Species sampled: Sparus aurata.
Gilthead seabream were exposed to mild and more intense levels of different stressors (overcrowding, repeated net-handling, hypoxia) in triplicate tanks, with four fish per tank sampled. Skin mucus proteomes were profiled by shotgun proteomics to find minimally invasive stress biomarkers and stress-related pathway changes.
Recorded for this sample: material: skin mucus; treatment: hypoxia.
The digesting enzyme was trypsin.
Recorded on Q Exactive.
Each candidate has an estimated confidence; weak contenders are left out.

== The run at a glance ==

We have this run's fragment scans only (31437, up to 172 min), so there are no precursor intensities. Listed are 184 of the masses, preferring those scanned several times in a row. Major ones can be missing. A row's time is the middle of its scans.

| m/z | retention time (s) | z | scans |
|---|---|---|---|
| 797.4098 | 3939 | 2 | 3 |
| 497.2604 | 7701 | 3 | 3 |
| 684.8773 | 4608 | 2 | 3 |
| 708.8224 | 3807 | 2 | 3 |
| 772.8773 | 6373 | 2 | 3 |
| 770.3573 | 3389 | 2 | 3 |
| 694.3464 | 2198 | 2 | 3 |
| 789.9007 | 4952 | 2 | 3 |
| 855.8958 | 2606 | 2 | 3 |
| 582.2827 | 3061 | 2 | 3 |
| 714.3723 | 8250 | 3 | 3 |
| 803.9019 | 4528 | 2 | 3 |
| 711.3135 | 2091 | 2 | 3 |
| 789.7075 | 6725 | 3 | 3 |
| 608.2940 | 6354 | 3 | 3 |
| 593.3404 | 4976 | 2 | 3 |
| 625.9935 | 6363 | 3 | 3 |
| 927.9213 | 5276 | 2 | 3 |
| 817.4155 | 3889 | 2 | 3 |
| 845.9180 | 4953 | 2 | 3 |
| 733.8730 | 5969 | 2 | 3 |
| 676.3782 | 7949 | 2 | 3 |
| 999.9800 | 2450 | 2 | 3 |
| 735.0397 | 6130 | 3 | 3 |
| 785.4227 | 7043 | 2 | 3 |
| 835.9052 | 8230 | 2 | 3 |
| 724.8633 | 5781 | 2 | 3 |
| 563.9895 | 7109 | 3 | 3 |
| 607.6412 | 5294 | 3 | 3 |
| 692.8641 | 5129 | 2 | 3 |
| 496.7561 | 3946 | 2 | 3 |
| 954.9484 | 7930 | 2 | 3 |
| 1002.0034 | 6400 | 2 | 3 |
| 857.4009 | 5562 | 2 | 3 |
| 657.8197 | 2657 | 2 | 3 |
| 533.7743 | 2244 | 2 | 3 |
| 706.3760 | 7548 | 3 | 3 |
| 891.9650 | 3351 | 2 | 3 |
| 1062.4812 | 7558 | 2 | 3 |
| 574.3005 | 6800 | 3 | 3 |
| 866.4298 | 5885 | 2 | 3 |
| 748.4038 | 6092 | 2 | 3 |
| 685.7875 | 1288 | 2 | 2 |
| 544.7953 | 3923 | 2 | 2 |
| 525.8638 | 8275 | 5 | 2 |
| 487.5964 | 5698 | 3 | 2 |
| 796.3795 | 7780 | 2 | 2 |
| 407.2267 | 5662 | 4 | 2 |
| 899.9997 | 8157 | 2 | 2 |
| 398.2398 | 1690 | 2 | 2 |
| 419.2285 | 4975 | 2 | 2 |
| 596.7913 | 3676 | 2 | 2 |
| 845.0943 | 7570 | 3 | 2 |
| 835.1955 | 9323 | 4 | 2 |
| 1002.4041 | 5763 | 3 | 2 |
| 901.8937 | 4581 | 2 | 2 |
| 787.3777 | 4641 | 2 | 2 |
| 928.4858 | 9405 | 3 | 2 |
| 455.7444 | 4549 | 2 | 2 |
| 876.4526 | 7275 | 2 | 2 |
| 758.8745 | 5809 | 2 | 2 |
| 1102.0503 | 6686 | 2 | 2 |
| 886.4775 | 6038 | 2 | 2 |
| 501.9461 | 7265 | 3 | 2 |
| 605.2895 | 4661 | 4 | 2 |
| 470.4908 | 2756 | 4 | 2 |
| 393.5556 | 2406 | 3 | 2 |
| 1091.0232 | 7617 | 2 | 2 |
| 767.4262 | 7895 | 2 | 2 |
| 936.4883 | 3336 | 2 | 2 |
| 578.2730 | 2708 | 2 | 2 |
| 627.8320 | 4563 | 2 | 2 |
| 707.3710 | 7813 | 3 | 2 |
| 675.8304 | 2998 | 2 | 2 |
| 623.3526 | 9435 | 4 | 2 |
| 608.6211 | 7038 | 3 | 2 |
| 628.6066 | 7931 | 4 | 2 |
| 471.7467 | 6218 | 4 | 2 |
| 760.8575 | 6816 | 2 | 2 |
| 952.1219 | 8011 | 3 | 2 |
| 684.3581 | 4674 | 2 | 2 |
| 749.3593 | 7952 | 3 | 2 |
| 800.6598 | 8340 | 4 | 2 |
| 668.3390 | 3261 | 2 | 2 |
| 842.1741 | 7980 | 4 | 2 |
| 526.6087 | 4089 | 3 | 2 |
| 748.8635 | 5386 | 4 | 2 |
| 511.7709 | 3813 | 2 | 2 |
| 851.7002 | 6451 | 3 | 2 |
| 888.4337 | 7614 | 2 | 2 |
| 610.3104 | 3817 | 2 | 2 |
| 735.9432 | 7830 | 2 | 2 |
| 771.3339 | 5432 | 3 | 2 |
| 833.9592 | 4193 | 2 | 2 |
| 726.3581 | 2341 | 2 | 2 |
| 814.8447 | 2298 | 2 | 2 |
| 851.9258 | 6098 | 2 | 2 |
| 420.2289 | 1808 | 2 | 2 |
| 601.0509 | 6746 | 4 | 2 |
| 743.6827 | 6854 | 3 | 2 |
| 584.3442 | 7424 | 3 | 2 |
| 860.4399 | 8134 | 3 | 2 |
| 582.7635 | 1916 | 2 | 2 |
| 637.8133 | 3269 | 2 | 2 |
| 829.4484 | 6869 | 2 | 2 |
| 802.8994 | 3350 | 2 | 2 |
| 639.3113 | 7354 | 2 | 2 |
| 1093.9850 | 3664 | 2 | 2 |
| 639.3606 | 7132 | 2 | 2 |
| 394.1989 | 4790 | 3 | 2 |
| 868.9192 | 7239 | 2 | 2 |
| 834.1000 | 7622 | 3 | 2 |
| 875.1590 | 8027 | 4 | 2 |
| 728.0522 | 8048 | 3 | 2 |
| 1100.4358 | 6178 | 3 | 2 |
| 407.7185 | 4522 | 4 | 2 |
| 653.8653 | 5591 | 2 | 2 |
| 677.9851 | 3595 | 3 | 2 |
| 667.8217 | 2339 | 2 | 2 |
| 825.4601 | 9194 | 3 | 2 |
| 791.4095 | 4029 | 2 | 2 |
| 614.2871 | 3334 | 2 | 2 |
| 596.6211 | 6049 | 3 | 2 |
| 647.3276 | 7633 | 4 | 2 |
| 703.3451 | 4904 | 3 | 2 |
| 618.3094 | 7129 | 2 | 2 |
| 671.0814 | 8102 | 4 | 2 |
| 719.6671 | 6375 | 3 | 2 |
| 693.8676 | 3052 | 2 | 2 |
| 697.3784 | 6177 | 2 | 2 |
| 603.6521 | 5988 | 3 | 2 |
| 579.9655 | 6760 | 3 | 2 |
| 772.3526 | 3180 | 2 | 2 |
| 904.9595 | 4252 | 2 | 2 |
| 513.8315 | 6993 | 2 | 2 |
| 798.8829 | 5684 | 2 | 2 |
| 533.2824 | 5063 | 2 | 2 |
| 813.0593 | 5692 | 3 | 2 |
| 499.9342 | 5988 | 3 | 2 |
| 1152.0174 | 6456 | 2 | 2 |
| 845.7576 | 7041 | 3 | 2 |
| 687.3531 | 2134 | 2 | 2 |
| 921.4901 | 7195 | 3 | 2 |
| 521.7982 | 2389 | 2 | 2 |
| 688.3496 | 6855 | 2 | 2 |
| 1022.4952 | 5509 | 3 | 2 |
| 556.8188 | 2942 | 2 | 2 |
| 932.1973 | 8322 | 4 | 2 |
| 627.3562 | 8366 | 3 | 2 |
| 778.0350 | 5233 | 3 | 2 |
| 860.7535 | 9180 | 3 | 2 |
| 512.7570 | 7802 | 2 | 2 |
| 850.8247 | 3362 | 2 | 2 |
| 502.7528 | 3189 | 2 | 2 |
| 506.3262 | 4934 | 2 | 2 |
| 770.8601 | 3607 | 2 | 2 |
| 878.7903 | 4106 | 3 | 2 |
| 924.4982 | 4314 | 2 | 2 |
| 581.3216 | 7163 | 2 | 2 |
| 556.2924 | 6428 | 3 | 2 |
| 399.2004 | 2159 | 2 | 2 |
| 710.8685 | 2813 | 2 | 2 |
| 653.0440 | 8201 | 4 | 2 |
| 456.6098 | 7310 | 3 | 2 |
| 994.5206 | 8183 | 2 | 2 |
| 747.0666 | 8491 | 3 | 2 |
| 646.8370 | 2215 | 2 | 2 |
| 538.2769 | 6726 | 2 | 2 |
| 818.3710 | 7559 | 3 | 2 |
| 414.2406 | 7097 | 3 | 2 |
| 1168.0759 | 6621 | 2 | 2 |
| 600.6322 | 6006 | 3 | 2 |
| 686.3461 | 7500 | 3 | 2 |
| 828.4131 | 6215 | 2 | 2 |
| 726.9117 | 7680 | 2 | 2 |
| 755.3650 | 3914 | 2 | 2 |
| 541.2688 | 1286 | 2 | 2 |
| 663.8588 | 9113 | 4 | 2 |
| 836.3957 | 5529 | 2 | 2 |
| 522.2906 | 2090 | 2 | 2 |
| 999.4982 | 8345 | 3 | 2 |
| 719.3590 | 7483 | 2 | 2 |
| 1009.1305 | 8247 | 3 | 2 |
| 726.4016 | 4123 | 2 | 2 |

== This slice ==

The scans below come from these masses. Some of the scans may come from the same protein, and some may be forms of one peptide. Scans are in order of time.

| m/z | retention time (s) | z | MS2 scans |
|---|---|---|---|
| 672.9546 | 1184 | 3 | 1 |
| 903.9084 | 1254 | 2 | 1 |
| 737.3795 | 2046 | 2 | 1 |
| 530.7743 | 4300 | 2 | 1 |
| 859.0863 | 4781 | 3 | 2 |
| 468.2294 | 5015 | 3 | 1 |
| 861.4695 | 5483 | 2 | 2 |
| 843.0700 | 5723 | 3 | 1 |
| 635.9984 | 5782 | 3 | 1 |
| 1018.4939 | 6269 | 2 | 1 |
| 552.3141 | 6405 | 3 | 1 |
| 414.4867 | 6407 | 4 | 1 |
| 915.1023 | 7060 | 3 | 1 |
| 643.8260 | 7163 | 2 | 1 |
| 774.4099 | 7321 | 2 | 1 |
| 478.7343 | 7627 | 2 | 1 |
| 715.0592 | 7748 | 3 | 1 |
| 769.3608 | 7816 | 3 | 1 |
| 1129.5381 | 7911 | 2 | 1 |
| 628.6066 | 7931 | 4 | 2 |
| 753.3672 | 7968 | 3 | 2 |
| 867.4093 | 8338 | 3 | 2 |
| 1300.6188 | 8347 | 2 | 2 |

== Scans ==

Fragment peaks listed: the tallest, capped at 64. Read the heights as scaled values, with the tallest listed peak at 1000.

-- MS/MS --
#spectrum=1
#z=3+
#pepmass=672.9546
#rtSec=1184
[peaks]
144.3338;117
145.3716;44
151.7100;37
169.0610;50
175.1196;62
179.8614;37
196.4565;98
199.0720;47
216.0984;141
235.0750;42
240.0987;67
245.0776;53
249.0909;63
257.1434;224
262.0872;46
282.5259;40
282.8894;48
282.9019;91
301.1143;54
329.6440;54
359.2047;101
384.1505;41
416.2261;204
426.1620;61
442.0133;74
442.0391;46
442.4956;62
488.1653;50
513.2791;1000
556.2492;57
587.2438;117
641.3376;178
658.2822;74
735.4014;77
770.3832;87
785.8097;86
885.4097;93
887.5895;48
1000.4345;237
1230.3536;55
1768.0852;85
Match: SQQGDAAGSSQDDEQPGPSR (99%)
Source protein: RNA polymerase II subunit A C-terminal domain phosphatase (CTDP1, A0A671TIJ7)
Peak annotations: 175.1196 y1 +R | 359.2047 y3 +PS | 416.2261 y4 +G | 513.2791 y5 +P | 257.1434 y5^2 | 641.3376 y6 +Q | 770.3832 y7 +E | 885.4097 y8 +D | 1000.4345 y9 +D | 216.0984 b2 +SQ | 587.2438 b6 | 658.2822 b7 +A | 199.0720 b2-NH3 | 384.1505 b4-NH3 | 245.0776 int. DE | 301.1143 int. QGD | 488.1653 int. QDDE

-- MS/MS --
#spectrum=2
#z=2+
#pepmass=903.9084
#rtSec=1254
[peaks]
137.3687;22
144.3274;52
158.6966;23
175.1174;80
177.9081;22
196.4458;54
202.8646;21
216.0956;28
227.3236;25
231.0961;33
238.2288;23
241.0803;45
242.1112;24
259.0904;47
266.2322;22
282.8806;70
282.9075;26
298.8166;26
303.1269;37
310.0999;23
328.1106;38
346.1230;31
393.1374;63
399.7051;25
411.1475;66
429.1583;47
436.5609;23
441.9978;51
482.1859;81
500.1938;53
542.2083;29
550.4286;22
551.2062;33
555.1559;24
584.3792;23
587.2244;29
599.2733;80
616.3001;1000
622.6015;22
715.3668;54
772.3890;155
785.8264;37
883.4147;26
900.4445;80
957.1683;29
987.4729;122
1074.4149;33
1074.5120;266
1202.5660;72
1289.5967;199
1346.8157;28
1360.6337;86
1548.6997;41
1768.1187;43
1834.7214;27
Match: EESTASQSSQGVPTNER (99%)
Source protein: RNA polymerase II subunit A C-terminal domain phosphatase (CTDP1, A0A671TIJ7)
Peak annotations: 175.1174 y1 +R | 616.3001 y5 | 715.3668 y6 +V | 772.3890 y7 +G | 900.4445 y8 +Q | 987.4729 y9 +S | 1074.5120 y10 +S | 1202.5660 y11 +Q | 1289.5967 y12 +S | 1360.6337 y13 +A | 1548.6997 y15 +ST | 259.0904 b2 +EE | 346.1230 b3 +S | 599.2733 y5-NH3 | 883.4147 y8-NH3 | 241.0803 b2-H2O | 328.1106 b3-H2O | 429.1583 b4-H2O | 500.1938 b5-H2O | 587.2244 b6-H2O | 1074.4149 b11-H2O | 231.0961 a2 | 216.0956 int. SQ | 303.1269 int. SQS

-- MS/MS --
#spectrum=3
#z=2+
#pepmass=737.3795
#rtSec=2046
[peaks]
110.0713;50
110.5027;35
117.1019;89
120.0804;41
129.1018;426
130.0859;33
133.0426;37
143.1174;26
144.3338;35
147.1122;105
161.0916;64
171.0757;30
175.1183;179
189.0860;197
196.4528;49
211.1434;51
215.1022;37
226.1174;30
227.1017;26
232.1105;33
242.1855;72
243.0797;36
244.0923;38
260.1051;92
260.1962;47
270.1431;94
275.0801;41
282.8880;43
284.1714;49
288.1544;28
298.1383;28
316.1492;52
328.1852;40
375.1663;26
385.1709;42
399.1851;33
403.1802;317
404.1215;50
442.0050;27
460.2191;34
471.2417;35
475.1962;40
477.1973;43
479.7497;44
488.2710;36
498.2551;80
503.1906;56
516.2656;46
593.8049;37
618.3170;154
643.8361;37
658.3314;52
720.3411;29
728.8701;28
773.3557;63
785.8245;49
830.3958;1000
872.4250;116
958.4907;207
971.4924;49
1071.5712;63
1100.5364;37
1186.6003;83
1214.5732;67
Match: STVDLKPDTQVDR (99%)
Source protein: Proteoglycan 4-like (LOC115566136, A0A671XEP0)
Peak annotations: 175.1183 y1 +R | 618.3170 y5 | 830.3958 y7 +PD | 958.4907 y8 +K | 479.7497 y8^2 | 1071.5712 y9 +L | 1186.6003 y10 +D | 593.8049 y10^2 | 189.0860 b2 +ST | 288.1544 b3 +V | 403.1802 b4 +D | 516.2656 b5 +L | 171.0757 b2-H2O | 270.1431 b3-H2O | 385.1709 b4-H2O | 498.2551 b5-H2O | 161.0916 a2 | 488.2710 a5 | 728.8701 precursor-NH3^2 | 215.1022 int. VD | 242.1855 int. LK | 298.1383 int. TVD-H2O | 316.1492 int. TVD | 328.1852 int. VDL

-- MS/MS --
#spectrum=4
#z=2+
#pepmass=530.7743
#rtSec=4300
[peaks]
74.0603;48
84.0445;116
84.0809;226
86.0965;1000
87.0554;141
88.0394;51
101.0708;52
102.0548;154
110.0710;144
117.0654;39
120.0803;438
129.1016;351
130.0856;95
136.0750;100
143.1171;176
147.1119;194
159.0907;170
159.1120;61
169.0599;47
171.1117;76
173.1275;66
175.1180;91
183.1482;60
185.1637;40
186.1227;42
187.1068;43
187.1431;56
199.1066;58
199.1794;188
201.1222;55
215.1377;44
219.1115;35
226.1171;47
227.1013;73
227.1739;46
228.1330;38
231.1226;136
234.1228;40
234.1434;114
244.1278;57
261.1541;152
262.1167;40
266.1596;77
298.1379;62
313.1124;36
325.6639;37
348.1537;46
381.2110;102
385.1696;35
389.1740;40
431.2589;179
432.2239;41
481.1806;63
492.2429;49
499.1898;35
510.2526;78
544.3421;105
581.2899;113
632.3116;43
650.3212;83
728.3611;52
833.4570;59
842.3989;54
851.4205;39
Match: EGGSWLGINK (90%)
Source protein: Transport and golgi organization 2 homolog (Drosophila) (TANGO2, A0A671YMG7)
Peak annotations: 147.1119 y1 +K | 261.1541 y2 +N | 431.2589 y4 +GI | 544.3421 y5 +L | 129.1016 y1-H2O | 130.0856 y1-NH3 | 244.1278 y2-NH3 | 169.0599 b2-H2O | 313.1124 b4-H2O | 499.1898 b5-H2O | 102.0548 a1 | 84.0445 imm E-H2O | 84.0809 imm K-NH3 | 86.0965 imm L/I | 87.0554 imm N | 159.0907 imm W
Further peaks fit a co-eluting peptide: KHPEASVNFAEFSK, charge 3, m/z 530.93; its peaks: 234.1434 y2 | 266.1596 b2 | 381.2110 y3 | 510.2526 y4 | 581.2899 y5 | 650.3212 b6 | 728.3611 y6 | 842.3989 y7

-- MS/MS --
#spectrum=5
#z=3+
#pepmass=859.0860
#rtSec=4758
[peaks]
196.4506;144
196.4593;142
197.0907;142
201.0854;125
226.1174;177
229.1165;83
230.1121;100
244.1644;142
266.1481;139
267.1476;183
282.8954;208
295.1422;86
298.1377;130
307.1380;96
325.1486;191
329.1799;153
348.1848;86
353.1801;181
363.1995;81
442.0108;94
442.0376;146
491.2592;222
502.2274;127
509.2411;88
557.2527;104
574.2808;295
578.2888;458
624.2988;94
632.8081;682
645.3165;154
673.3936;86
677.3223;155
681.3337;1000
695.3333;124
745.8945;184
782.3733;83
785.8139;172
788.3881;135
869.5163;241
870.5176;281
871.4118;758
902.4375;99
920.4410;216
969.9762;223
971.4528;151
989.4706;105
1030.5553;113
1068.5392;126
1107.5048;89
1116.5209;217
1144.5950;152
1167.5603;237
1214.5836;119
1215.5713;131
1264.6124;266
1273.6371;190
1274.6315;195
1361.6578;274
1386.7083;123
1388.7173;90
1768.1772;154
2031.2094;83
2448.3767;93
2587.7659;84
Match: FFPGSTPPASPQPPPAQPEAPENSK (90%)
Source protein: Proteoglycan 4-like (LOC115566136, A0A671XEP0)
Peak annotations: 348.1848 y3 +NSK | 574.2808 y5 +PE | 645.3165 y6 +A | 871.4118 y8 +PE | 1167.5603 y11 +PAQ | 1264.6124 y12 +P | 632.8081 y12^2 | 1361.6578 y13 +P | 681.3337 y13^2 | 969.9762 y19^2 | 295.1422 b2 +FF | 902.4375 b9 | 989.4706 b10 +S | 1214.5836 b12 +PQ | 230.1121 y4-H2O^2 | 557.2527 y5-NH3 | 624.2988 y12-NH3^2 | 971.4528 b10-H2O | 267.1476 a2 | 201.0854 int. EA | 226.1174 int. PQ | 266.1481 int. PPA | 298.1377 int. PEA | 353.1801 int. PPAS | 363.1995 int. PPPA | 491.2592 int. PPPAQ | 578.2888 int. PPASPQ

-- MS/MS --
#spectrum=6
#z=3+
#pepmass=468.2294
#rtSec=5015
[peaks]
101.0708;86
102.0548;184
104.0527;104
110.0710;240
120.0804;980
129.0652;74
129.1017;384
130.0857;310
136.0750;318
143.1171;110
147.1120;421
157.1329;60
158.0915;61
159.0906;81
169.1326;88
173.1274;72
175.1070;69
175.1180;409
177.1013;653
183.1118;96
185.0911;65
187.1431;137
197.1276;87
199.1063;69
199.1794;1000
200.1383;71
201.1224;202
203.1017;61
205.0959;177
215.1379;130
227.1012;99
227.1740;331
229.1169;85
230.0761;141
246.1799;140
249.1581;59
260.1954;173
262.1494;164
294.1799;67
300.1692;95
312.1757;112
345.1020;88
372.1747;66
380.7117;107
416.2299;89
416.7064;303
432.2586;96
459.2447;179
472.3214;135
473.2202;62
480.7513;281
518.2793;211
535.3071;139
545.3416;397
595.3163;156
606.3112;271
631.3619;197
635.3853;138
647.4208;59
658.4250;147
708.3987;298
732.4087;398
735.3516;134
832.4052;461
Match: LLDNDPEFFHR (99%)
Source protein: NEDD8-activating enzyme E1 regulatory subunit (NAE1, A0A671TL69)
Peak annotations: 175.1180 y1 +R | 312.1757 y2 +H | 459.2447 y3 +F | 606.3112 y4 +F | 735.3516 y5 +E | 832.4052 y6 +P | 416.7064 y6^2 | 227.1740 b2 +LL | 158.0915 y1-NH3 | 199.1794 a2 | 345.1020 int. DND | 102.0548 imm E | 110.0710 imm H | 120.0804 imm F

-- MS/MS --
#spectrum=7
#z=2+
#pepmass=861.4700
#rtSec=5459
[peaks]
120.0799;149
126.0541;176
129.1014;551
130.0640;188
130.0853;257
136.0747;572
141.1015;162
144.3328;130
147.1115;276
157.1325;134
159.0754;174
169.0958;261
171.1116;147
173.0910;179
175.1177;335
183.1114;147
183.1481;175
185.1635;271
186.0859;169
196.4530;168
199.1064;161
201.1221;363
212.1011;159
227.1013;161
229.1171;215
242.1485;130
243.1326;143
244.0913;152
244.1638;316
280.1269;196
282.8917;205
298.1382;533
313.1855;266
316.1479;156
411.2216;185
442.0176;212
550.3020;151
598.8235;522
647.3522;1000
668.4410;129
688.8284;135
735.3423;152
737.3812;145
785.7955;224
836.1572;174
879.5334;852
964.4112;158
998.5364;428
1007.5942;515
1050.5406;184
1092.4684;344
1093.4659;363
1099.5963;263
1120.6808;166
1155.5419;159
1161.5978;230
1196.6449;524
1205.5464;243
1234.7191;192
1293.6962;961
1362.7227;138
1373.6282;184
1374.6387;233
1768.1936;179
Match: EVSLPPPTEVSLTQPK (90%)
Source protein: Proteoglycan 4-like (LOC115566136, A0A671XEP0)
Peak annotations: 147.1115 y1 +K | 244.1638 y2 +P | 1099.5963 y10 | 550.3020 y10^2 | 1196.6449 y11 +P | 598.8235 y11^2 | 1293.6962 y12 +P | 647.3522 y12^2 | 229.1171 b2 +EV | 316.1479 b3 +S | 129.1014 y1-H2O | 130.0853 y1-NH3 | 298.1382 b3-H2O | 411.2216 b4-H2O | 201.1221 a2
Further peaks fit a co-eluting peptide: MTNPAIQNDFSYYR, charge 2, m/z 860.40; its peaks: 175.1177 y1 | 735.3423 y5 | 964.4112 y7 | 1092.4684 y8 | 1205.5464 y9

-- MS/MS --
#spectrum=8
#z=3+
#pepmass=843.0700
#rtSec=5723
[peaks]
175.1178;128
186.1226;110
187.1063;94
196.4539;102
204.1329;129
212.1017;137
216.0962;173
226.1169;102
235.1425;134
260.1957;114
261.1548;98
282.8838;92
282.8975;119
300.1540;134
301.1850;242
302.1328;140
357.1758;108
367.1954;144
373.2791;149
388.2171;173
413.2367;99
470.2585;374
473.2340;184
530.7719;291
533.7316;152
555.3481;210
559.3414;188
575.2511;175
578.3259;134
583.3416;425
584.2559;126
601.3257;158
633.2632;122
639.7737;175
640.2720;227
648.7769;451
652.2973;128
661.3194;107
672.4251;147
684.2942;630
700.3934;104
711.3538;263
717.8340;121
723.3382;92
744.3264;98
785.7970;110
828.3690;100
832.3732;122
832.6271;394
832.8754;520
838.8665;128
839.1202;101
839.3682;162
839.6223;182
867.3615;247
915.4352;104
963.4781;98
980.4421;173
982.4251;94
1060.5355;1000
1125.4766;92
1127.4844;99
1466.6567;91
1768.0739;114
Match: SVEM[Oxidation]HHESLTEAVPGDNVGFNIK isolated at M+1 (90%)
Source protein: Elongation factor 1-alpha (LOC115578801, A0A671YTW0)
Peak annotations: 260.1957 y2 +IK | 261.1548 y4^2 +FN | 578.3259 y5 +G | 963.4781 y9 | 1060.5355 y10 +P | 530.7719 y10^2 | 187.1063 b2 +SV | 533.7316 b9^2 | 584.2559 b10^2 +T | 648.7769 b11^2 +E | 684.2942 b12^2 +A | 1466.6567 b13 +V | 575.2511 b10-H2O^2 | 639.7737 b11-H2O^2 | 1125.4766 b21-NH3^2 | 300.1540 int. EAV | 302.1328 int. TEA | 640.2720 b11-H2O^2 isotope

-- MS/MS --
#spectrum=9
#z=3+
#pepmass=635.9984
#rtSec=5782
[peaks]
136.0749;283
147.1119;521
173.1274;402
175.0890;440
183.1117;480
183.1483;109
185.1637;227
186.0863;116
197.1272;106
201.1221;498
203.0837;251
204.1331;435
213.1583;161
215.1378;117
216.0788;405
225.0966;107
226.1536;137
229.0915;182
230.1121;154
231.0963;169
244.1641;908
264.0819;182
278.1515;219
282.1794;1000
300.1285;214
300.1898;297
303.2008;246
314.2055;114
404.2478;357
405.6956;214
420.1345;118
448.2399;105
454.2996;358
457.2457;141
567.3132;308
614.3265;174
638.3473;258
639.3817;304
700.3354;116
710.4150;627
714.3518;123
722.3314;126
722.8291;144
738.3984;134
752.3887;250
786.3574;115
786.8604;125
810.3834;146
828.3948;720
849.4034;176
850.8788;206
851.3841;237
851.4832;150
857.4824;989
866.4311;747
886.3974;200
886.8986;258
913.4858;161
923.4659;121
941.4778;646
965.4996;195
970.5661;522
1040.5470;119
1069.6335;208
Match: GATLSHFNIVNNAYTVGK (99%)
Source protein: Medium-chain acyl-CoA ligase ACSF2, mitochondrial (ACSF2, A0A671YHJ5)
Peak annotations: 147.1119 y1 +K | 204.1331 y2 +G | 303.2008 y3 +V | 404.2478 y4 +T | 567.3132 y5 +Y | 638.3473 y6 +A | 752.3887 y7 +N | 866.4311 y8 +N | 965.4996 y9 +V | 230.1121 b3 +GAT | 714.3518 b7 | 828.3948 b8 +N | 941.4778 b9 +I | 1040.5470 b10 +V | 849.4034 y8-NH3 | 810.3834 b8-H2O | 405.6956 b8-H2O^2 | 923.4659 b9-H2O | 913.4858 a9 | 300.1285 int. NNA | 136.0749 imm Y
Further peaks fit a co-eluting peptide: VTVLFAGQPIPK, charge 2, m/z 635.38; its peaks: 201.1221 b2 | 244.1641 y2 | 300.1898 b3 | 454.2996 y4 | 639.3817 y6 | 710.4150 y7 | 857.4824 y8 | 970.5661 y9 | 1069.6335 y10

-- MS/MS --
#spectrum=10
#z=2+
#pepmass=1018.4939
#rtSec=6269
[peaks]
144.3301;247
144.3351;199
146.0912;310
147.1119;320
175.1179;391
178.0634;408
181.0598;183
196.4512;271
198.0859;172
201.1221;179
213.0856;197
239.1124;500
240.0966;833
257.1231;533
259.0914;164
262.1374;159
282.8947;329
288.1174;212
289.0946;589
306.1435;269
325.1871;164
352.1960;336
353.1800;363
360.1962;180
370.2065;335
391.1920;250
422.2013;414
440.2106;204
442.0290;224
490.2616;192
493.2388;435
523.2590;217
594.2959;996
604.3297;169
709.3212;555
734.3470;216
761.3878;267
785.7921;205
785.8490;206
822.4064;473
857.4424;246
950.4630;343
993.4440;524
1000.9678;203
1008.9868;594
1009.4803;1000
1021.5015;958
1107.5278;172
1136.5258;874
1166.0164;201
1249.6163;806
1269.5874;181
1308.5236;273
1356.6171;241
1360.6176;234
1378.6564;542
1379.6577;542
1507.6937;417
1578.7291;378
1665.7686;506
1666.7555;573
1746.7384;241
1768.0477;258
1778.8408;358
Match: LEAGSGDVKYHLGMHHER (45%); or another sequence or form (55%)
Source protein: a variant or close relative of 2-oxoglutarate dehydrogenase complex component E1 (OGDH, A0A671TLQ0), if the peptide is right
Peak annotations: 175.1179 y1 +R | 709.3212 y5 | 761.3878 y12^2 | 1578.7291 y13 +G | 1665.7686 y14 +S | 857.4424 b9 | 353.1800 b4-H2O | 440.2106 b5-H2O | 1009.4803 precursor-H2O^2

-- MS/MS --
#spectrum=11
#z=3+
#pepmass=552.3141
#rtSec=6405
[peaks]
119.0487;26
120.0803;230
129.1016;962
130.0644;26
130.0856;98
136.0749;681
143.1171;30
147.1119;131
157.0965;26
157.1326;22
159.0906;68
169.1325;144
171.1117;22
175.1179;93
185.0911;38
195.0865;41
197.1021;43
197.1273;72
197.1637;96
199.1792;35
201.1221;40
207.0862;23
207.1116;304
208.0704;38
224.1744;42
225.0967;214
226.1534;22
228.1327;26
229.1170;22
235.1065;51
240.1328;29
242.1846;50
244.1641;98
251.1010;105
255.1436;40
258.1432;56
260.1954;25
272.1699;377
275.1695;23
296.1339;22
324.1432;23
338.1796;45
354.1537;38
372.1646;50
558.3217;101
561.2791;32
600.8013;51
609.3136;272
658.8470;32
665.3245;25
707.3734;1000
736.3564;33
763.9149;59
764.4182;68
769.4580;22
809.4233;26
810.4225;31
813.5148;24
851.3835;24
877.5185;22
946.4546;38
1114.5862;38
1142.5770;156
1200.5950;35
Match: KIPVPIRDFTSEPR (99%)
Source protein: protein-synthesizing GTPase (EIF2S3B, A0A671XBB7)
Peak annotations: 175.1179 y1 +R | 272.1699 y2 +P | 736.3564 y6 | 851.3835 y7 +D | 609.3136 y10^2 +PIR | 658.8470 y11^2 +V | 707.3734 y12^2 +P | 763.9149 y13^2 +I | 242.1846 b2 +KI | 255.1436 y2-NH3 | 1200.5950 y10-NH3 | 600.8013 y10-NH3^2 | 224.1744 b2-H2O | 120.0803 imm F | 764.4182 y13^2 isotope

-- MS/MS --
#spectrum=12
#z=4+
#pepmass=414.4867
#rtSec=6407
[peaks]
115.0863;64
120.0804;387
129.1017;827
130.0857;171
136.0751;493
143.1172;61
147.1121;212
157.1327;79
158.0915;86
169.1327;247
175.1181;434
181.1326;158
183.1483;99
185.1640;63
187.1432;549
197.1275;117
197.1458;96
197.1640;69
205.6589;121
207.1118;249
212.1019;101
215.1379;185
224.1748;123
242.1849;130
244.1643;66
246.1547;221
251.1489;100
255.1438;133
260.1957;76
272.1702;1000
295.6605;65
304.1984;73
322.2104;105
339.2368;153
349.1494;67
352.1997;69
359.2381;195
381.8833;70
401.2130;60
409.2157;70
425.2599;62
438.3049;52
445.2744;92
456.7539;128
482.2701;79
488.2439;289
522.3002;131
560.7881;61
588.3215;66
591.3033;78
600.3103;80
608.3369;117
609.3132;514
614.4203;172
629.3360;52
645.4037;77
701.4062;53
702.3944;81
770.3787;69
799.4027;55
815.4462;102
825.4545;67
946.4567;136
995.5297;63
The same neutral mass as scan 11, at another charge and at about the same time. Recurring here: that scan's b2, y1, y2 and y10^2.
Match: KIPVPIRDFTSEPR (99%)
Source protein: protein-synthesizing GTPase (EIF2S3B, A0A671XBB7)
Peak annotations: 175.1181 y1 +R | 272.1702 y2 +P | 401.2130 y3 +E | 488.2439 y4 +S | 560.7881 y9^2 | 609.3132 y10^2 +P | 242.1849 b2 +KI | 339.2368 b3 +P | 438.3049 b4 +V | 158.0915 y1-NH3 | 255.1438 y2-NH3 | 600.3103 y10-H2O^2 | 224.1748 b2-H2O | 322.2104 b3-NH3 | 482.2701 int. PIRD | 629.3360 int. PIRDF | 120.0804 imm F
Further peaks fit a co-eluting peptide: TIHGLIYNALK, charge 3, m/z 414.91; its peaks: 147.1121 y1 | 215.1379 b2 | 260.1957 y2 | 409.2157 b4 | 445.2744 y4 | 522.3002 b5 | 608.3369 y5

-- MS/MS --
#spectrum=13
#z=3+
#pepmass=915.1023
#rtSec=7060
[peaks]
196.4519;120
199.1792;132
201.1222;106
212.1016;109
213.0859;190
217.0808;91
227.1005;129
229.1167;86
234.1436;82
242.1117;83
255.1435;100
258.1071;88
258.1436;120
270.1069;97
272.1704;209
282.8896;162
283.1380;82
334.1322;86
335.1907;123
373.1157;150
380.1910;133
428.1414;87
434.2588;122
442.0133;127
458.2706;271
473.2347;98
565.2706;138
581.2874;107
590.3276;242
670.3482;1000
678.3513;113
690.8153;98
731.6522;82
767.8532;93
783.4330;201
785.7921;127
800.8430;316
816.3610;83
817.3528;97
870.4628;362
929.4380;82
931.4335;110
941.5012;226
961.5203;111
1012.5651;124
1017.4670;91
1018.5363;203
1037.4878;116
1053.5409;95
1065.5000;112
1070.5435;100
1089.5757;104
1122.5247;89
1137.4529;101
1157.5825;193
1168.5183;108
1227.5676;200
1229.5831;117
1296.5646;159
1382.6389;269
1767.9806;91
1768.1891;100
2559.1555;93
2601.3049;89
Match: GGPGPQALEETMQTSTSEASLPDSVPR isolated at M+1 (99%)
Source protein: RNA polymerase II subunit A C-terminal domain phosphatase (CTDP1, A0A671TIJ7)
Peak annotations: 272.1704 y2 +PR | 458.2706 y4 +SV | 670.3482 y6 +PD | 783.4330 y7 +L | 870.4628 y8 +S | 941.5012 y9 +A | 1070.5435 y10 +E | 1157.5825 y11 +S | 212.1016 b3 +GGP | 565.2706 b7 | 678.3513 b8 +L | 1037.4878 b11 +EET | 1168.5183 b12 +M | 255.1435 y2-NH3 | 283.1380 int. GPQ | 380.1910 int. PGPQ

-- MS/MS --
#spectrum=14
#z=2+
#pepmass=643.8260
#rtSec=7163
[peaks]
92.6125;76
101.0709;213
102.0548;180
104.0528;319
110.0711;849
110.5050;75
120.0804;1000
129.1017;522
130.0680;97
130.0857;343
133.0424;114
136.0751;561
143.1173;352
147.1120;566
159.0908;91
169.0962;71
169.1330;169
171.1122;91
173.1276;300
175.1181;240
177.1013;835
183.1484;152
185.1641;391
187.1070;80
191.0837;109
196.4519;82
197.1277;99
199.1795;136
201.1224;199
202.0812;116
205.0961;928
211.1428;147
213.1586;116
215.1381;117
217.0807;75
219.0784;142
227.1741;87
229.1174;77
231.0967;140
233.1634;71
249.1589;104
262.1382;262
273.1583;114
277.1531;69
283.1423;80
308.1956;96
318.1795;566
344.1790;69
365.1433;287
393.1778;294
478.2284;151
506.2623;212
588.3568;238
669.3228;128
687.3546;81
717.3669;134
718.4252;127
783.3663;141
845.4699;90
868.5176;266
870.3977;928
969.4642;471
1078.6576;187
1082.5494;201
Match: GFLVSNYLMDK (99%)
Source protein: Transport and golgi organization 2 homolog (Drosophila) (TANGO2, A0A671YMG7)
Peak annotations: 147.1120 y1 +K | 262.1382 y2 +D | 393.1778 y3 +M | 506.2623 y4 +L | 669.3228 y5 +Y | 783.3663 y6 +N | 870.3977 y7 +S | 969.4642 y8 +V | 1082.5494 y9 +L | 205.0961 b2 +GF | 318.1795 b3 +L | 129.1017 y1-H2O | 130.0857 y1-NH3 | 177.1013 a2 | 169.0962 int. VS-H2O | 185.1641 int. LV-CO | 187.1070 int. VS | 202.0812 int. SN | 213.1586 int. LV | 249.1589 int. YL-CO | 277.1531 int. YL | 365.1433 int. SNY | 478.2284 int. SNYL | 104.0528 imm M | 120.0804 imm F | 136.0751 imm Y

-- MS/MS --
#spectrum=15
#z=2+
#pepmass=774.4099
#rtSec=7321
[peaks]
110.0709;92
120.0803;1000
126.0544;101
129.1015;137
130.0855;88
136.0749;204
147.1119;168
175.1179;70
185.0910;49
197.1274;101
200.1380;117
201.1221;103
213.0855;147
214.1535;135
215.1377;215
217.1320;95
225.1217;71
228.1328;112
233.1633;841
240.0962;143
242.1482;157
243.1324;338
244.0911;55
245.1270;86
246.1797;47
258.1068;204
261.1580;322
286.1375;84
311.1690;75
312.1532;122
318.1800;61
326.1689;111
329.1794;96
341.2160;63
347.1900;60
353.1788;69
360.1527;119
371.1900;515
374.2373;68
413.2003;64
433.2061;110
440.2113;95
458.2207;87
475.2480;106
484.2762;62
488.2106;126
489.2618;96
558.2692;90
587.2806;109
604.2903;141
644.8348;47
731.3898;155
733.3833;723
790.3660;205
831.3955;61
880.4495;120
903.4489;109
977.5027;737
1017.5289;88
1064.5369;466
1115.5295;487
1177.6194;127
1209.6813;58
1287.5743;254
Match: IEQLSPFPFDQVK (99%)
Source protein: 2-oxoglutarate dehydrogenase complex component E1 (OGDH, A0A671TLQ0)
Peak annotations: 147.1119 y1 +K | 246.1797 y2 +V | 374.2373 y3 +Q | 489.2618 y4 +D | 733.3833 y6 +PF | 880.4495 y7 +F | 977.5027 y8 +P | 1064.5369 y9 +S | 1177.6194 y10 +L | 243.1324 b2 +IE | 371.1900 b3 +Q | 484.2762 b4 +L | 129.1015 y1-H2O | 130.0855 y1-NH3 | 225.1217 b2-H2O | 353.1788 b3-H2O | 215.1377 a2 | 185.0910 int. SP | 200.1380 int. QV-CO | 201.1221 int. LS | 214.1535 int. QL-CO | 217.1320 int. PF-CO | 228.1328 int. QV | 240.0962 int. EQ-H2O | 242.1482 int. QL | 244.0911 int. DQ | 245.1270 int. PF | 258.1068 int. EQ | 311.1690 int. QLS-H2O | 329.1794 int. QLS | 360.1527 int. PFD | 458.2207 int. EQLS | 488.2106 int. PFDQ | 587.2806 int. PFDQV | 120.0803 imm F
Further peaks fit a co-eluting peptide: FLGDPDIWEQAEK, charge 2, m/z 774.37; its peaks: 261.1580 b2 | 318.1800 b3 | 347.1900 y3 | 433.2061 b4 | 475.2480 y4 | 604.2903 y5 | 790.3660 y6 | 903.4489 y7 | 1115.5295 y9 | 1287.5743 y11

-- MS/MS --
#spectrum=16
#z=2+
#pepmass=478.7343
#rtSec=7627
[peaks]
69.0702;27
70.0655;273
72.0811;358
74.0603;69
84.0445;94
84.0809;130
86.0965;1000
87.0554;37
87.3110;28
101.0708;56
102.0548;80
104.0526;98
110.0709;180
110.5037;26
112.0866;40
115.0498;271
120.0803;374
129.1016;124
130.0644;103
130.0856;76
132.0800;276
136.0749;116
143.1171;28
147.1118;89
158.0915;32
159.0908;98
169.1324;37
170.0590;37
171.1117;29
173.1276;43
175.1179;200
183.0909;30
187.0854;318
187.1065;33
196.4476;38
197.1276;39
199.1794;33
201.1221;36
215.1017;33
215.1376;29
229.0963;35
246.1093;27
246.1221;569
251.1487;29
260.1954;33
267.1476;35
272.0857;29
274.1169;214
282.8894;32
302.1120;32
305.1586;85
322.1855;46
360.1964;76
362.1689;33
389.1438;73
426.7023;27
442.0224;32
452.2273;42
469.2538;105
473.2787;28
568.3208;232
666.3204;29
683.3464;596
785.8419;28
Match: SWDVFFR (99%)
Source protein: 2-oxoglutarate dehydrogenase complex component E1 (OGDH, A0A671TLQ0)
Peak annotations: 175.1179 y1 +R | 322.1855 y2 +F | 469.2538 y3 +F | 568.3208 y4 +V | 683.3464 y5 +D | 274.1169 b2 +SW | 389.1438 b3 +D | 158.0915 y1-NH3 | 305.1586 y2-NH3 | 452.2273 y3-NH3 | 666.3204 y5-NH3 | 426.7023 y6-NH3^2 | 246.1221 a2 | 187.1065 int. DV-CO | 215.1017 int. DV | 302.1120 int. WD | 362.1689 int. DVF | 72.0811 imm V | 112.0866 imm R-NH3 | 120.0803 imm F | 159.0908 imm W

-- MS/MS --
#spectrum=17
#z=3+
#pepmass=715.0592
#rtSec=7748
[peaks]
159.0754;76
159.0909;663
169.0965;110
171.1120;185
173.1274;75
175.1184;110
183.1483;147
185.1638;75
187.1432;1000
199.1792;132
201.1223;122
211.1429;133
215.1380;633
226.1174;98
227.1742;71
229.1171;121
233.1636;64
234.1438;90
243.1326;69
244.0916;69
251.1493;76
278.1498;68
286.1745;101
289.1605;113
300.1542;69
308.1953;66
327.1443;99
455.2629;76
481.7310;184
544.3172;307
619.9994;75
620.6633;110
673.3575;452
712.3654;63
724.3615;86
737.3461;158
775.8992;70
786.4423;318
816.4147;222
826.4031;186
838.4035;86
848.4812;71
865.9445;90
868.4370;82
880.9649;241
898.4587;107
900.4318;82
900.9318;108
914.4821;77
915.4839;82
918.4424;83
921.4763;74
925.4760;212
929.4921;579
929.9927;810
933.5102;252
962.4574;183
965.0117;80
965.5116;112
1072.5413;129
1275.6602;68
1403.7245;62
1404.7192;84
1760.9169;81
Match: TLAPPLFQENVFIEGSRPK (99%)
Source protein: Proteoglycan 4-like (LOC115566136, A0A671XEP0)
Peak annotations: 544.3172 y5 | 673.3575 y6 +E | 786.4423 y7 +I | 933.5102 y8 +F | 1275.6602 y11 +ENV | 1403.7245 y12 +Q | 775.8992 y13^2 +F | 1760.9169 y15 +PL | 880.9649 y15^2 | 929.4921 y16^2 +P | 619.9994 y16^3 | 965.0117 y17^2 +A | 215.1380 b2 +TL | 286.1745 b3 +A | 187.1432 a2 | 300.1542 int. IEG | 308.1953 int. PPL | 455.2629 int. PPLF | 712.3654 int. PPLFQE | 929.9927 y16^2 isotope | 965.5116 y17^2 isotope | 1404.7192 y12 isotope

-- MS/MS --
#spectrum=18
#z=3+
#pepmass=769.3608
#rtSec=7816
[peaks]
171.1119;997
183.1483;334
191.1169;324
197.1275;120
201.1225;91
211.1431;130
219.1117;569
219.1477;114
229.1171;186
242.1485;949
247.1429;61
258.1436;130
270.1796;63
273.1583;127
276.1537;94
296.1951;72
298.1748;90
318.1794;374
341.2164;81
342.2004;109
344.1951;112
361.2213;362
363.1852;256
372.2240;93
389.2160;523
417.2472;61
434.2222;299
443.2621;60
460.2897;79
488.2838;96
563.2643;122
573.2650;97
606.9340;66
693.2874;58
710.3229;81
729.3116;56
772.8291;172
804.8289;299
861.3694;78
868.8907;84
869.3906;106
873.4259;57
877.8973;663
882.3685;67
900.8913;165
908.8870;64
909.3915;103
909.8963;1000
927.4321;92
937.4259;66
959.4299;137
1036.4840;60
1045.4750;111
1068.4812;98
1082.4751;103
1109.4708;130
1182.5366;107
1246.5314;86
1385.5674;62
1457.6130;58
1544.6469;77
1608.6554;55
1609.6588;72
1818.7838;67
Match: AVAFVPISGW[Dioxidation]HGDNM[Oxidation]LEASEK (85%); or another sequence or form (15%)
Source protein: Elongation factor 1-alpha (LOC115578801, A0A671YTW0)
Peak annotations: 276.1537 y2 +EK | 363.1852 y3 +S | 434.2222 y4 +A | 563.2643 y5 +E | 937.4259 y8 +NM[Oxidation]L | 1109.4708 y10 +GD | 1246.5314 y11 +H | 1608.6554 y14 +SGW[Dioxidation] | 804.8289 y14^2 | 861.3694 y15^2 +I | 1818.7838 y16 +P | 909.8963 y16^2 | 959.4299 y17^2 +V | 1068.4812 y19^2 +AF | 171.1119 b2 +AV | 242.1485 b3 +A | 389.2160 b4 +F | 488.2838 b5 +V | 258.1436 y2-H2O | 873.4259 y8-CH4SO | 1045.4750 y10-CH4SO | 1182.5366 y11-CH4SO | 1457.6130 y13-CH4SO | 1544.6469 y14-CH4SO | 772.8291 y14-CH4SO^2 | 877.8973 y16-CH4SO^2 | 900.8913 y16-H2O^2 | 927.4321 y17-CH4SO^2 | 1036.4840 y19-CH4SO^2 | 361.2213 a4 | 460.2897 a5 | 183.1483 int. PI-CO | 191.1169 int. AF-CO | 197.1275 int. VP | 201.1225 int. IS | 211.1431 int. PI | 219.1117 int. AF | 219.1477 int. FV-CO | 247.1429 int. FV | 298.1748 int. PIS | 318.1794 int. VAF | 344.1951 int. FVP | 417.2472 int. VAFV | 573.2650 int. PISGW[Dioxidation] | 710.3229 int. PISGW[Dioxidation]H | 1609.6588 y14 isotope

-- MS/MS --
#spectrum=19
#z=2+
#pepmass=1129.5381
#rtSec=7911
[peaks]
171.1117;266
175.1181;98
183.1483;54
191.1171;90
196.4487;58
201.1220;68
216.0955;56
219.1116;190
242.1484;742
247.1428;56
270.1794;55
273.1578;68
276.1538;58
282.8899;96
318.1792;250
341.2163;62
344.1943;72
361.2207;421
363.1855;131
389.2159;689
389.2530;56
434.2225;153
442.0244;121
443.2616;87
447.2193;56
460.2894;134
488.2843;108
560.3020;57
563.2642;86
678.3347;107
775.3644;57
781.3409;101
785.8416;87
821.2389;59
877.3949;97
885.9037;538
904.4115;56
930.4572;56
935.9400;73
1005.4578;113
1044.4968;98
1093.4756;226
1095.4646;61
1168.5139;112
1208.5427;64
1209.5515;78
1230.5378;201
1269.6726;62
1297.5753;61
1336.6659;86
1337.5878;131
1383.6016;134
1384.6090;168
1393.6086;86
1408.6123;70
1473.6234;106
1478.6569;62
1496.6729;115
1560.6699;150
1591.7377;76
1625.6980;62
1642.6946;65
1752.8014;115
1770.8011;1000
Compared with scan 18, the neutral mass is about 48.00 Da lighter. Shared peaks include that scan's b2, b3, b4, b5, y2, y3, y4 and y5. Moved by the same mass, divided by the ion's charge: that scan's y14 to 1560.6699, y16 to 1770.8011, y16^2 to 885.9037, y19^2 to 1044.4968.
Match: AVAFVPISGWHGDNMLEASEK (90%)
Source protein: Elongation factor 1-alpha (LOC115578801, A0A671YTW0)
Peak annotations: 276.1538 y2 +EK | 363.1855 y3 +S | 434.2225 y4 +A | 563.2642 y5 +E | 1093.4756 y10 | 1230.5378 y11 +H | 1473.6234 y13 +GW | 1560.6699 y14 +S | 1770.8011 y16 +PI | 885.9037 y16^2 | 1044.4968 y19^2 +AFV | 171.1117 b2 +AV | 242.1484 b3 +A | 389.2159 b4 +F | 488.2843 b5 +V | 904.4115 y8-NH3 | 1752.8014 y16-H2O | 877.3949 y16-NH3^2 | 361.2207 a4 | 460.2894 a5 | 191.1171 int. AF-CO | 201.1220 int. IS | 219.1116 int. AF | 247.1428 int. FV | 318.1792 int. VAF | 344.1943 int. FVP | 678.3347 int. PISGWH

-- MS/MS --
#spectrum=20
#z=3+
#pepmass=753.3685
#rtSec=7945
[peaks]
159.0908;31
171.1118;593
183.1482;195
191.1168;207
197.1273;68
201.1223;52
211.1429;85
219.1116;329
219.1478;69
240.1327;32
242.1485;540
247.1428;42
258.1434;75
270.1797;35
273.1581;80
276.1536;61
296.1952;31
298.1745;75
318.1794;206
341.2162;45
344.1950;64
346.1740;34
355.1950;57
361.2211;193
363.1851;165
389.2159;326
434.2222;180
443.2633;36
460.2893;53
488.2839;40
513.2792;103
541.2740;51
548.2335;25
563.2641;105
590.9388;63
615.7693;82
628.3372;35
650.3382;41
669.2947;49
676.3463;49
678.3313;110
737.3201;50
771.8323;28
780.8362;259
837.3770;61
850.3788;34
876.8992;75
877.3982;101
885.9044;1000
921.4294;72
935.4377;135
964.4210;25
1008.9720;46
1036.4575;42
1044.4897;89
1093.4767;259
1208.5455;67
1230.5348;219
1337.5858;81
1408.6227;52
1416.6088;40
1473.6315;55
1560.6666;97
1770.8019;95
Same neutral mass as scan 19, in a different charge state. Recurring here: that scan's y5, y10, y11, y13, y14, y16, y16^2 and y19^2.
Match: AVAFVPISGWHGDNMLEASEK (99%)
Source protein: Elongation factor 1-alpha (LOC115578801, A0A671YTW0)
Peak annotations: 276.1536 y2 +EK | 363.1851 y3 +S | 434.2222 y4 +A | 563.2641 y5 +E | 676.3463 y6 +L | 921.4294 y8 +NM | 1036.4575 y9 +D | 1093.4767 y10 +G | 1230.5348 y11 +H | 615.7693 y11^2 | 1416.6088 y12 +W | 1473.6315 y13 +G | 737.3201 y13^2 | 1560.6666 y14 +S | 780.8362 y14^2 | 837.3770 y15^2 +I | 1770.8019 y16 +P | 885.9044 y16^2 | 935.4377 y17^2 +V | 1008.9720 y18^2 +F | 1044.4897 y19^2 +A | 171.1118 b2 +AV | 242.1485 b3 +A | 389.2159 b4 +F | 488.2839 b5 +V | 258.1434 y2-H2O | 771.8323 y14-H2O^2 | 876.8992 y16-H2O^2 | 877.3982 y16-NH3^2 | 361.2211 a4 | 460.2893 a5 | 183.1482 int. PI-CO | 191.1168 int. AF-CO | 197.1273 int. VP | 201.1223 int. IS | 211.1429 int. PI | 219.1116 int. AF | 219.1478 int. FV-CO | 247.1428 int. FV | 298.1745 int. PIS | 318.1794 int. VAF | 344.1950 int. FVP | 355.1950 int. PISG | 541.2740 int. PISGW | 678.3313 int. PISGWH | 159.0908 imm W

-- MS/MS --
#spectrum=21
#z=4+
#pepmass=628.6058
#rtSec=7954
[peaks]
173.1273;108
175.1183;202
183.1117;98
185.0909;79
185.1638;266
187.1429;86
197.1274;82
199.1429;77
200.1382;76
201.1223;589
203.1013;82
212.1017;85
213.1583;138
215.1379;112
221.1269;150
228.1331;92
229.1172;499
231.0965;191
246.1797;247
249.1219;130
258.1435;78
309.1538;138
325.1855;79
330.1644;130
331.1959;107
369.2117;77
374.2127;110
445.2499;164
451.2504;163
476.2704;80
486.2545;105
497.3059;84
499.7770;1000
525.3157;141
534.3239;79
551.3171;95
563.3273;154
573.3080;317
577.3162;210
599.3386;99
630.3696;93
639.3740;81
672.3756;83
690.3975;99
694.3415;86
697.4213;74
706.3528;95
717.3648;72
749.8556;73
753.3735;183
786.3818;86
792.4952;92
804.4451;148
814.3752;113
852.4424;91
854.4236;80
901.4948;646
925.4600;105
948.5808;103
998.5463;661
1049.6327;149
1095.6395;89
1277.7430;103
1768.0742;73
Match: VETGVLKPGTLVTFAPPNLTTEVK (99%)
Source protein: Elongation factor 1-alpha (LOC115578801, A0A671YTW0)
Peak annotations: 246.1797 y2 +VK | 476.2704 y4 +TE | 577.3162 y5 +T | 690.3975 y6 +L | 804.4451 y7 +N | 901.4948 y8 +P | 451.2504 y8^2 | 998.5463 y9 +P | 499.7770 y9^2 | 229.1172 b2 +VE | 330.1644 b3 +T | 486.2545 b5 +GV | 599.3386 b6 +L | 1095.6395 b11 | 1277.7430 b13-H2O | 639.3740 b13-H2O^2 | 201.1223 a2 | 185.0909 int. TT-H2O | 185.1638 int. VL-CO | 187.1429 int. TL-CO | 197.1274 int. TL-H2O | 200.1382 int. NL-CO | 203.1013 int. TT | 212.1017 int. PN | 213.1583 int. VL | 215.1379 int. TL | 221.1269 int. TF-CO | 228.1331 int. NL | 231.0965 int. ET | 249.1219 int. TF | 258.1435 int. TGV | 309.1538 int. PPN | 325.1855 int. PNL | 369.2117 int. PGTL

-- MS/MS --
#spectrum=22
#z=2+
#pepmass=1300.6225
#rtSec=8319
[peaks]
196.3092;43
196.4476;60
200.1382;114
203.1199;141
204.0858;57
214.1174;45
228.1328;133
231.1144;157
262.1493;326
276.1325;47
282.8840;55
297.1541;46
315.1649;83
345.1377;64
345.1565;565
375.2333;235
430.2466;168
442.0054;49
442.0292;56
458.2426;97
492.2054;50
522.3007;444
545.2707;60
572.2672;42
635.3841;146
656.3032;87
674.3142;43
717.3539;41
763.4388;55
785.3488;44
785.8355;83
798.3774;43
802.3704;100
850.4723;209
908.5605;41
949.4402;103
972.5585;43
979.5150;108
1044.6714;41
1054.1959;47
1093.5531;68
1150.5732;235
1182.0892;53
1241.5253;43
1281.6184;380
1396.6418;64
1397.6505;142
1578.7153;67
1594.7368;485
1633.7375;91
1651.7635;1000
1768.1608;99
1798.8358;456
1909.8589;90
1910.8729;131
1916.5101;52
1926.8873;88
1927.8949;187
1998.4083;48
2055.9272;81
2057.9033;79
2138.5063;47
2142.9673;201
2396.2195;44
Match: MVNISEQFGPTDMGNESQIFISR (90%)
Source protein: Rab GDP dissociation inhibitor (GDI2, A0A671WSN2)
Peak annotations: 262.1493 y2 +SR | 375.2333 y3 +I | 522.3007 y4 +F | 635.3841 y5 +I | 763.4388 y6 +Q | 850.4723 y7 +S | 979.5150 y8 +E | 1093.5531 y9 +N | 1150.5732 y10 +G | 1281.6184 y11 +M | 1396.6418 y12 +D | 1594.7368 y14 +PT | 1651.7635 y15 +G | 1798.8358 y16 +F | 1926.8873 y17 +Q | 2055.9272 y18 +E | 2142.9673 y19 +S | 231.1144 b2 +MV | 345.1565 b3 +N | 458.2426 b4 +I | 545.2707 b5 +S | 674.3142 b6 +E | 802.3704 b7 +Q | 949.4402 b8 +F | 1909.8589 y17-NH3 | 656.3032 b6-H2O | 785.3488 b7-NH3 | 203.1199 a2 | 430.2466 a4 | 200.1382 int. NI-CO | 214.1174 int. VN | 228.1328 int. NI | 276.1325 int. QF | 297.1541 int. NIS-H2O | 315.1649 int. NIS | 345.1377 int. SEQ | 492.2054 int. SEQF | 1910.8729 y17-NH3 isotope | 1927.8949 y17 isotope

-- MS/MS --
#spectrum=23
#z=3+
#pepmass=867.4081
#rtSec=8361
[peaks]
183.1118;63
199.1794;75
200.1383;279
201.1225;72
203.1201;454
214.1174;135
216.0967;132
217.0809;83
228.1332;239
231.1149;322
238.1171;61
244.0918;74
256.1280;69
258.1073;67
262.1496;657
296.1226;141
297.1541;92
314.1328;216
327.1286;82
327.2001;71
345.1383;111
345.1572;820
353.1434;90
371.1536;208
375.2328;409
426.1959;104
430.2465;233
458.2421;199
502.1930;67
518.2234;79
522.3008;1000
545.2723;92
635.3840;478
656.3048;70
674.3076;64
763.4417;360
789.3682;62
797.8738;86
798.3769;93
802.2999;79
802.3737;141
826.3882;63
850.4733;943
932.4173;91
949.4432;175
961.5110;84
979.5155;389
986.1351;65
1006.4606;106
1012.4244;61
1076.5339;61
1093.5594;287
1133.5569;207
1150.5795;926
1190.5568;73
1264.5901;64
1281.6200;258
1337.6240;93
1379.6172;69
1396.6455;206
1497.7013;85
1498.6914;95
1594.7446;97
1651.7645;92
The same neutral mass as scan 22, at another charge. Shared peaks include that scan's y7, y8, y9, y10, y11, y12, y14 and y15.
Match: MVNISEQFGPTDMGNESQIFISR (99%)
Source protein: Rab GDP dissociation inhibitor (GDI2, A0A671WSN2)
Peak annotations: 262.1496 y2 +SR | 375.2328 y3 +I | 522.3008 y4 +F | 635.3840 y5 +I | 763.4417 y6 +Q | 850.4733 y7 +S | 979.5155 y8 +E | 1093.5594 y9 +N | 1150.5795 y10 +G | 1281.6200 y11 +M | 1396.6455 y12 +D | 1497.7013 y13 +T | 1594.7446 y14 +P | 797.8738 y14^2 | 1651.7645 y15 +G | 826.3882 y15^2 | 231.1149 b2 +MV | 345.1572 b3 +N | 458.2421 b4 +I | 545.2723 b5 +S | 674.3076 b6 +E | 802.3737 b7 +Q | 949.4432 b8 +F | 1006.4606 b9 +G | 961.5110 y8-H2O | 1076.5339 y9-NH3 | 1133.5569 y10-NH3 | 1264.5901 y11-NH3 | 1379.6172 y12-NH3 | 789.3682 y14-NH3^2 | 656.3048 b6-H2O | 932.4173 b8-NH3 | 203.1201 a2 | 430.2465 a4 | 183.1118 int. IS-H2O | 200.1383 int. NI-CO | 201.1225 int. IS | 214.1174 int. VN | 216.0967 int. SQ | 217.0809 int. SE | 228.1332 int. NI | 238.1171 int. GPT-H2O | 244.0918 int. NE | 256.1280 int. GPT | 258.1073 int. EQ | 296.1226 int. PTD-H2O | 314.1328 int. PTD | 327.1286 int. SEQ-H2O | 327.2001 int. VNI | 345.1383 int. SEQ | 371.1536 int. GPTD | 502.1930 int. PTDMG | 798.3769 y14^2 isotope

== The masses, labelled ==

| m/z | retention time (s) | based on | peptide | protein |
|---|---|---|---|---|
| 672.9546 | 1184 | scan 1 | SQQGDAAGSSQDDEQPGPSR | CTDP1 |
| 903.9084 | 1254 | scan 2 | EESTASQSSQGVPTNER | CTDP1 |
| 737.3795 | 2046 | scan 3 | STVDLKPDTQVDR | Proteoglycan 4-like (A0A671XEP0) |
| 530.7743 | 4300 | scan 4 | EGGSWLGINK | TANGO2 |
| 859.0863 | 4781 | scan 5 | FFPGSTPPASPQPPPAQPEAPENSK | Proteoglycan 4-like (A0A671XEP0) |
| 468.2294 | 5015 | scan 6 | LLDNDPEFFHR | NAE1 |
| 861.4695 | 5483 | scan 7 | EVSLPPPTEVSLTQPK | Proteoglycan 4-like (A0A671XEP0) |
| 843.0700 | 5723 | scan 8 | SVEM[Oxidation]HHESLTEAVPGDNVGFNIK isolated at M+1 | Elongation factor 1-alpha (A0A671YTW0) |
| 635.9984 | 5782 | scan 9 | GATLSHFNIVNNAYTVGK | ACSF2 |
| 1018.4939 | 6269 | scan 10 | LEAGSGDVKYHLGMHHER (only a guess) | a variant or close relative of OGDH, if the peptide is right |
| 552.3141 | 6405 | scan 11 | KIPVPIRDFTSEPR | EIF2S3B |
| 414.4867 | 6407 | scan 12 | KIPVPIRDFTSEPR | EIF2S3B |
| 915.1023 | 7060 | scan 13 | GGPGPQALEETMQTSTSEASLPDSVPR isolated at M+1 | CTDP1 |
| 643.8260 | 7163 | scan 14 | GFLVSNYLMDK | TANGO2 |
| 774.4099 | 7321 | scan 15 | IEQLSPFPFDQVK | OGDH |
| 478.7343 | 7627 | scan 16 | SWDVFFR | OGDH |
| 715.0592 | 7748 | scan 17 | TLAPPLFQENVFIEGSRPK | Proteoglycan 4-like (A0A671XEP0) |
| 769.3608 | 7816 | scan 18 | AVAFVPISGW[Dioxidation]HGDNM[Oxidation]LEASEK | Elongation factor 1-alpha (A0A671YTW0) |
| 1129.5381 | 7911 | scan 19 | AVAFVPISGWHGDNMLEASEK | Elongation factor 1-alpha (A0A671YTW0) |
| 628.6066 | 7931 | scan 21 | VETGVLKPGTLVTFAPPNLTTEVK | Elongation factor 1-alpha (A0A671YTW0) |
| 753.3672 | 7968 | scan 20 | AVAFVPISGWHGDNMLEASEK | Elongation factor 1-alpha (A0A671YTW0) |
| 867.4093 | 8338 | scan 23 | MVNISEQFGPTDMGNESQIFISR | GDI2 |
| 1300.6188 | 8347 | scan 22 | MVNISEQFGPTDMGNESQIFISR | GDI2 |

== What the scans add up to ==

- Scans 1, 2 and 13: 3 peptides of RNA polymerase II subunit A C-terminal domain phosphatase (CTDP1, A0A671TIJ7). These scans cover residues 375-391, 816-835 and 920-946 of its 1005 residues.
- Scans 3, 5, 7 and 17: 4 peptides of Proteoglycan 4-like (LOC115566136, A0A671XEP0). These scans cover residues 109-127, 685-722 and 1097-1112 of its 1717 residues.
- Scans 4 and 14: 2 peptides of Transport and golgi organization 2 homolog (Drosophila) (TANGO2, A0A671YMG7). These scans cover residues 57-66 and 89-99 of its 276 residues.
- Scans 8, 18, 19, 20 and 21: 3 peptides of Elongation factor 1-alpha (LOC115578801, A0A671YTW0). These scans cover residues 187-207 and 267-313 of its 462 residues.
- Scans 15 and 16: 2 peptides of 2-oxoglutarate dehydrogenase complex component E1 (OGDH, A0A671TLQ0). These scans cover residues 81-87 and 961-973 of its 1054 residues. Scan 10 may belong here too.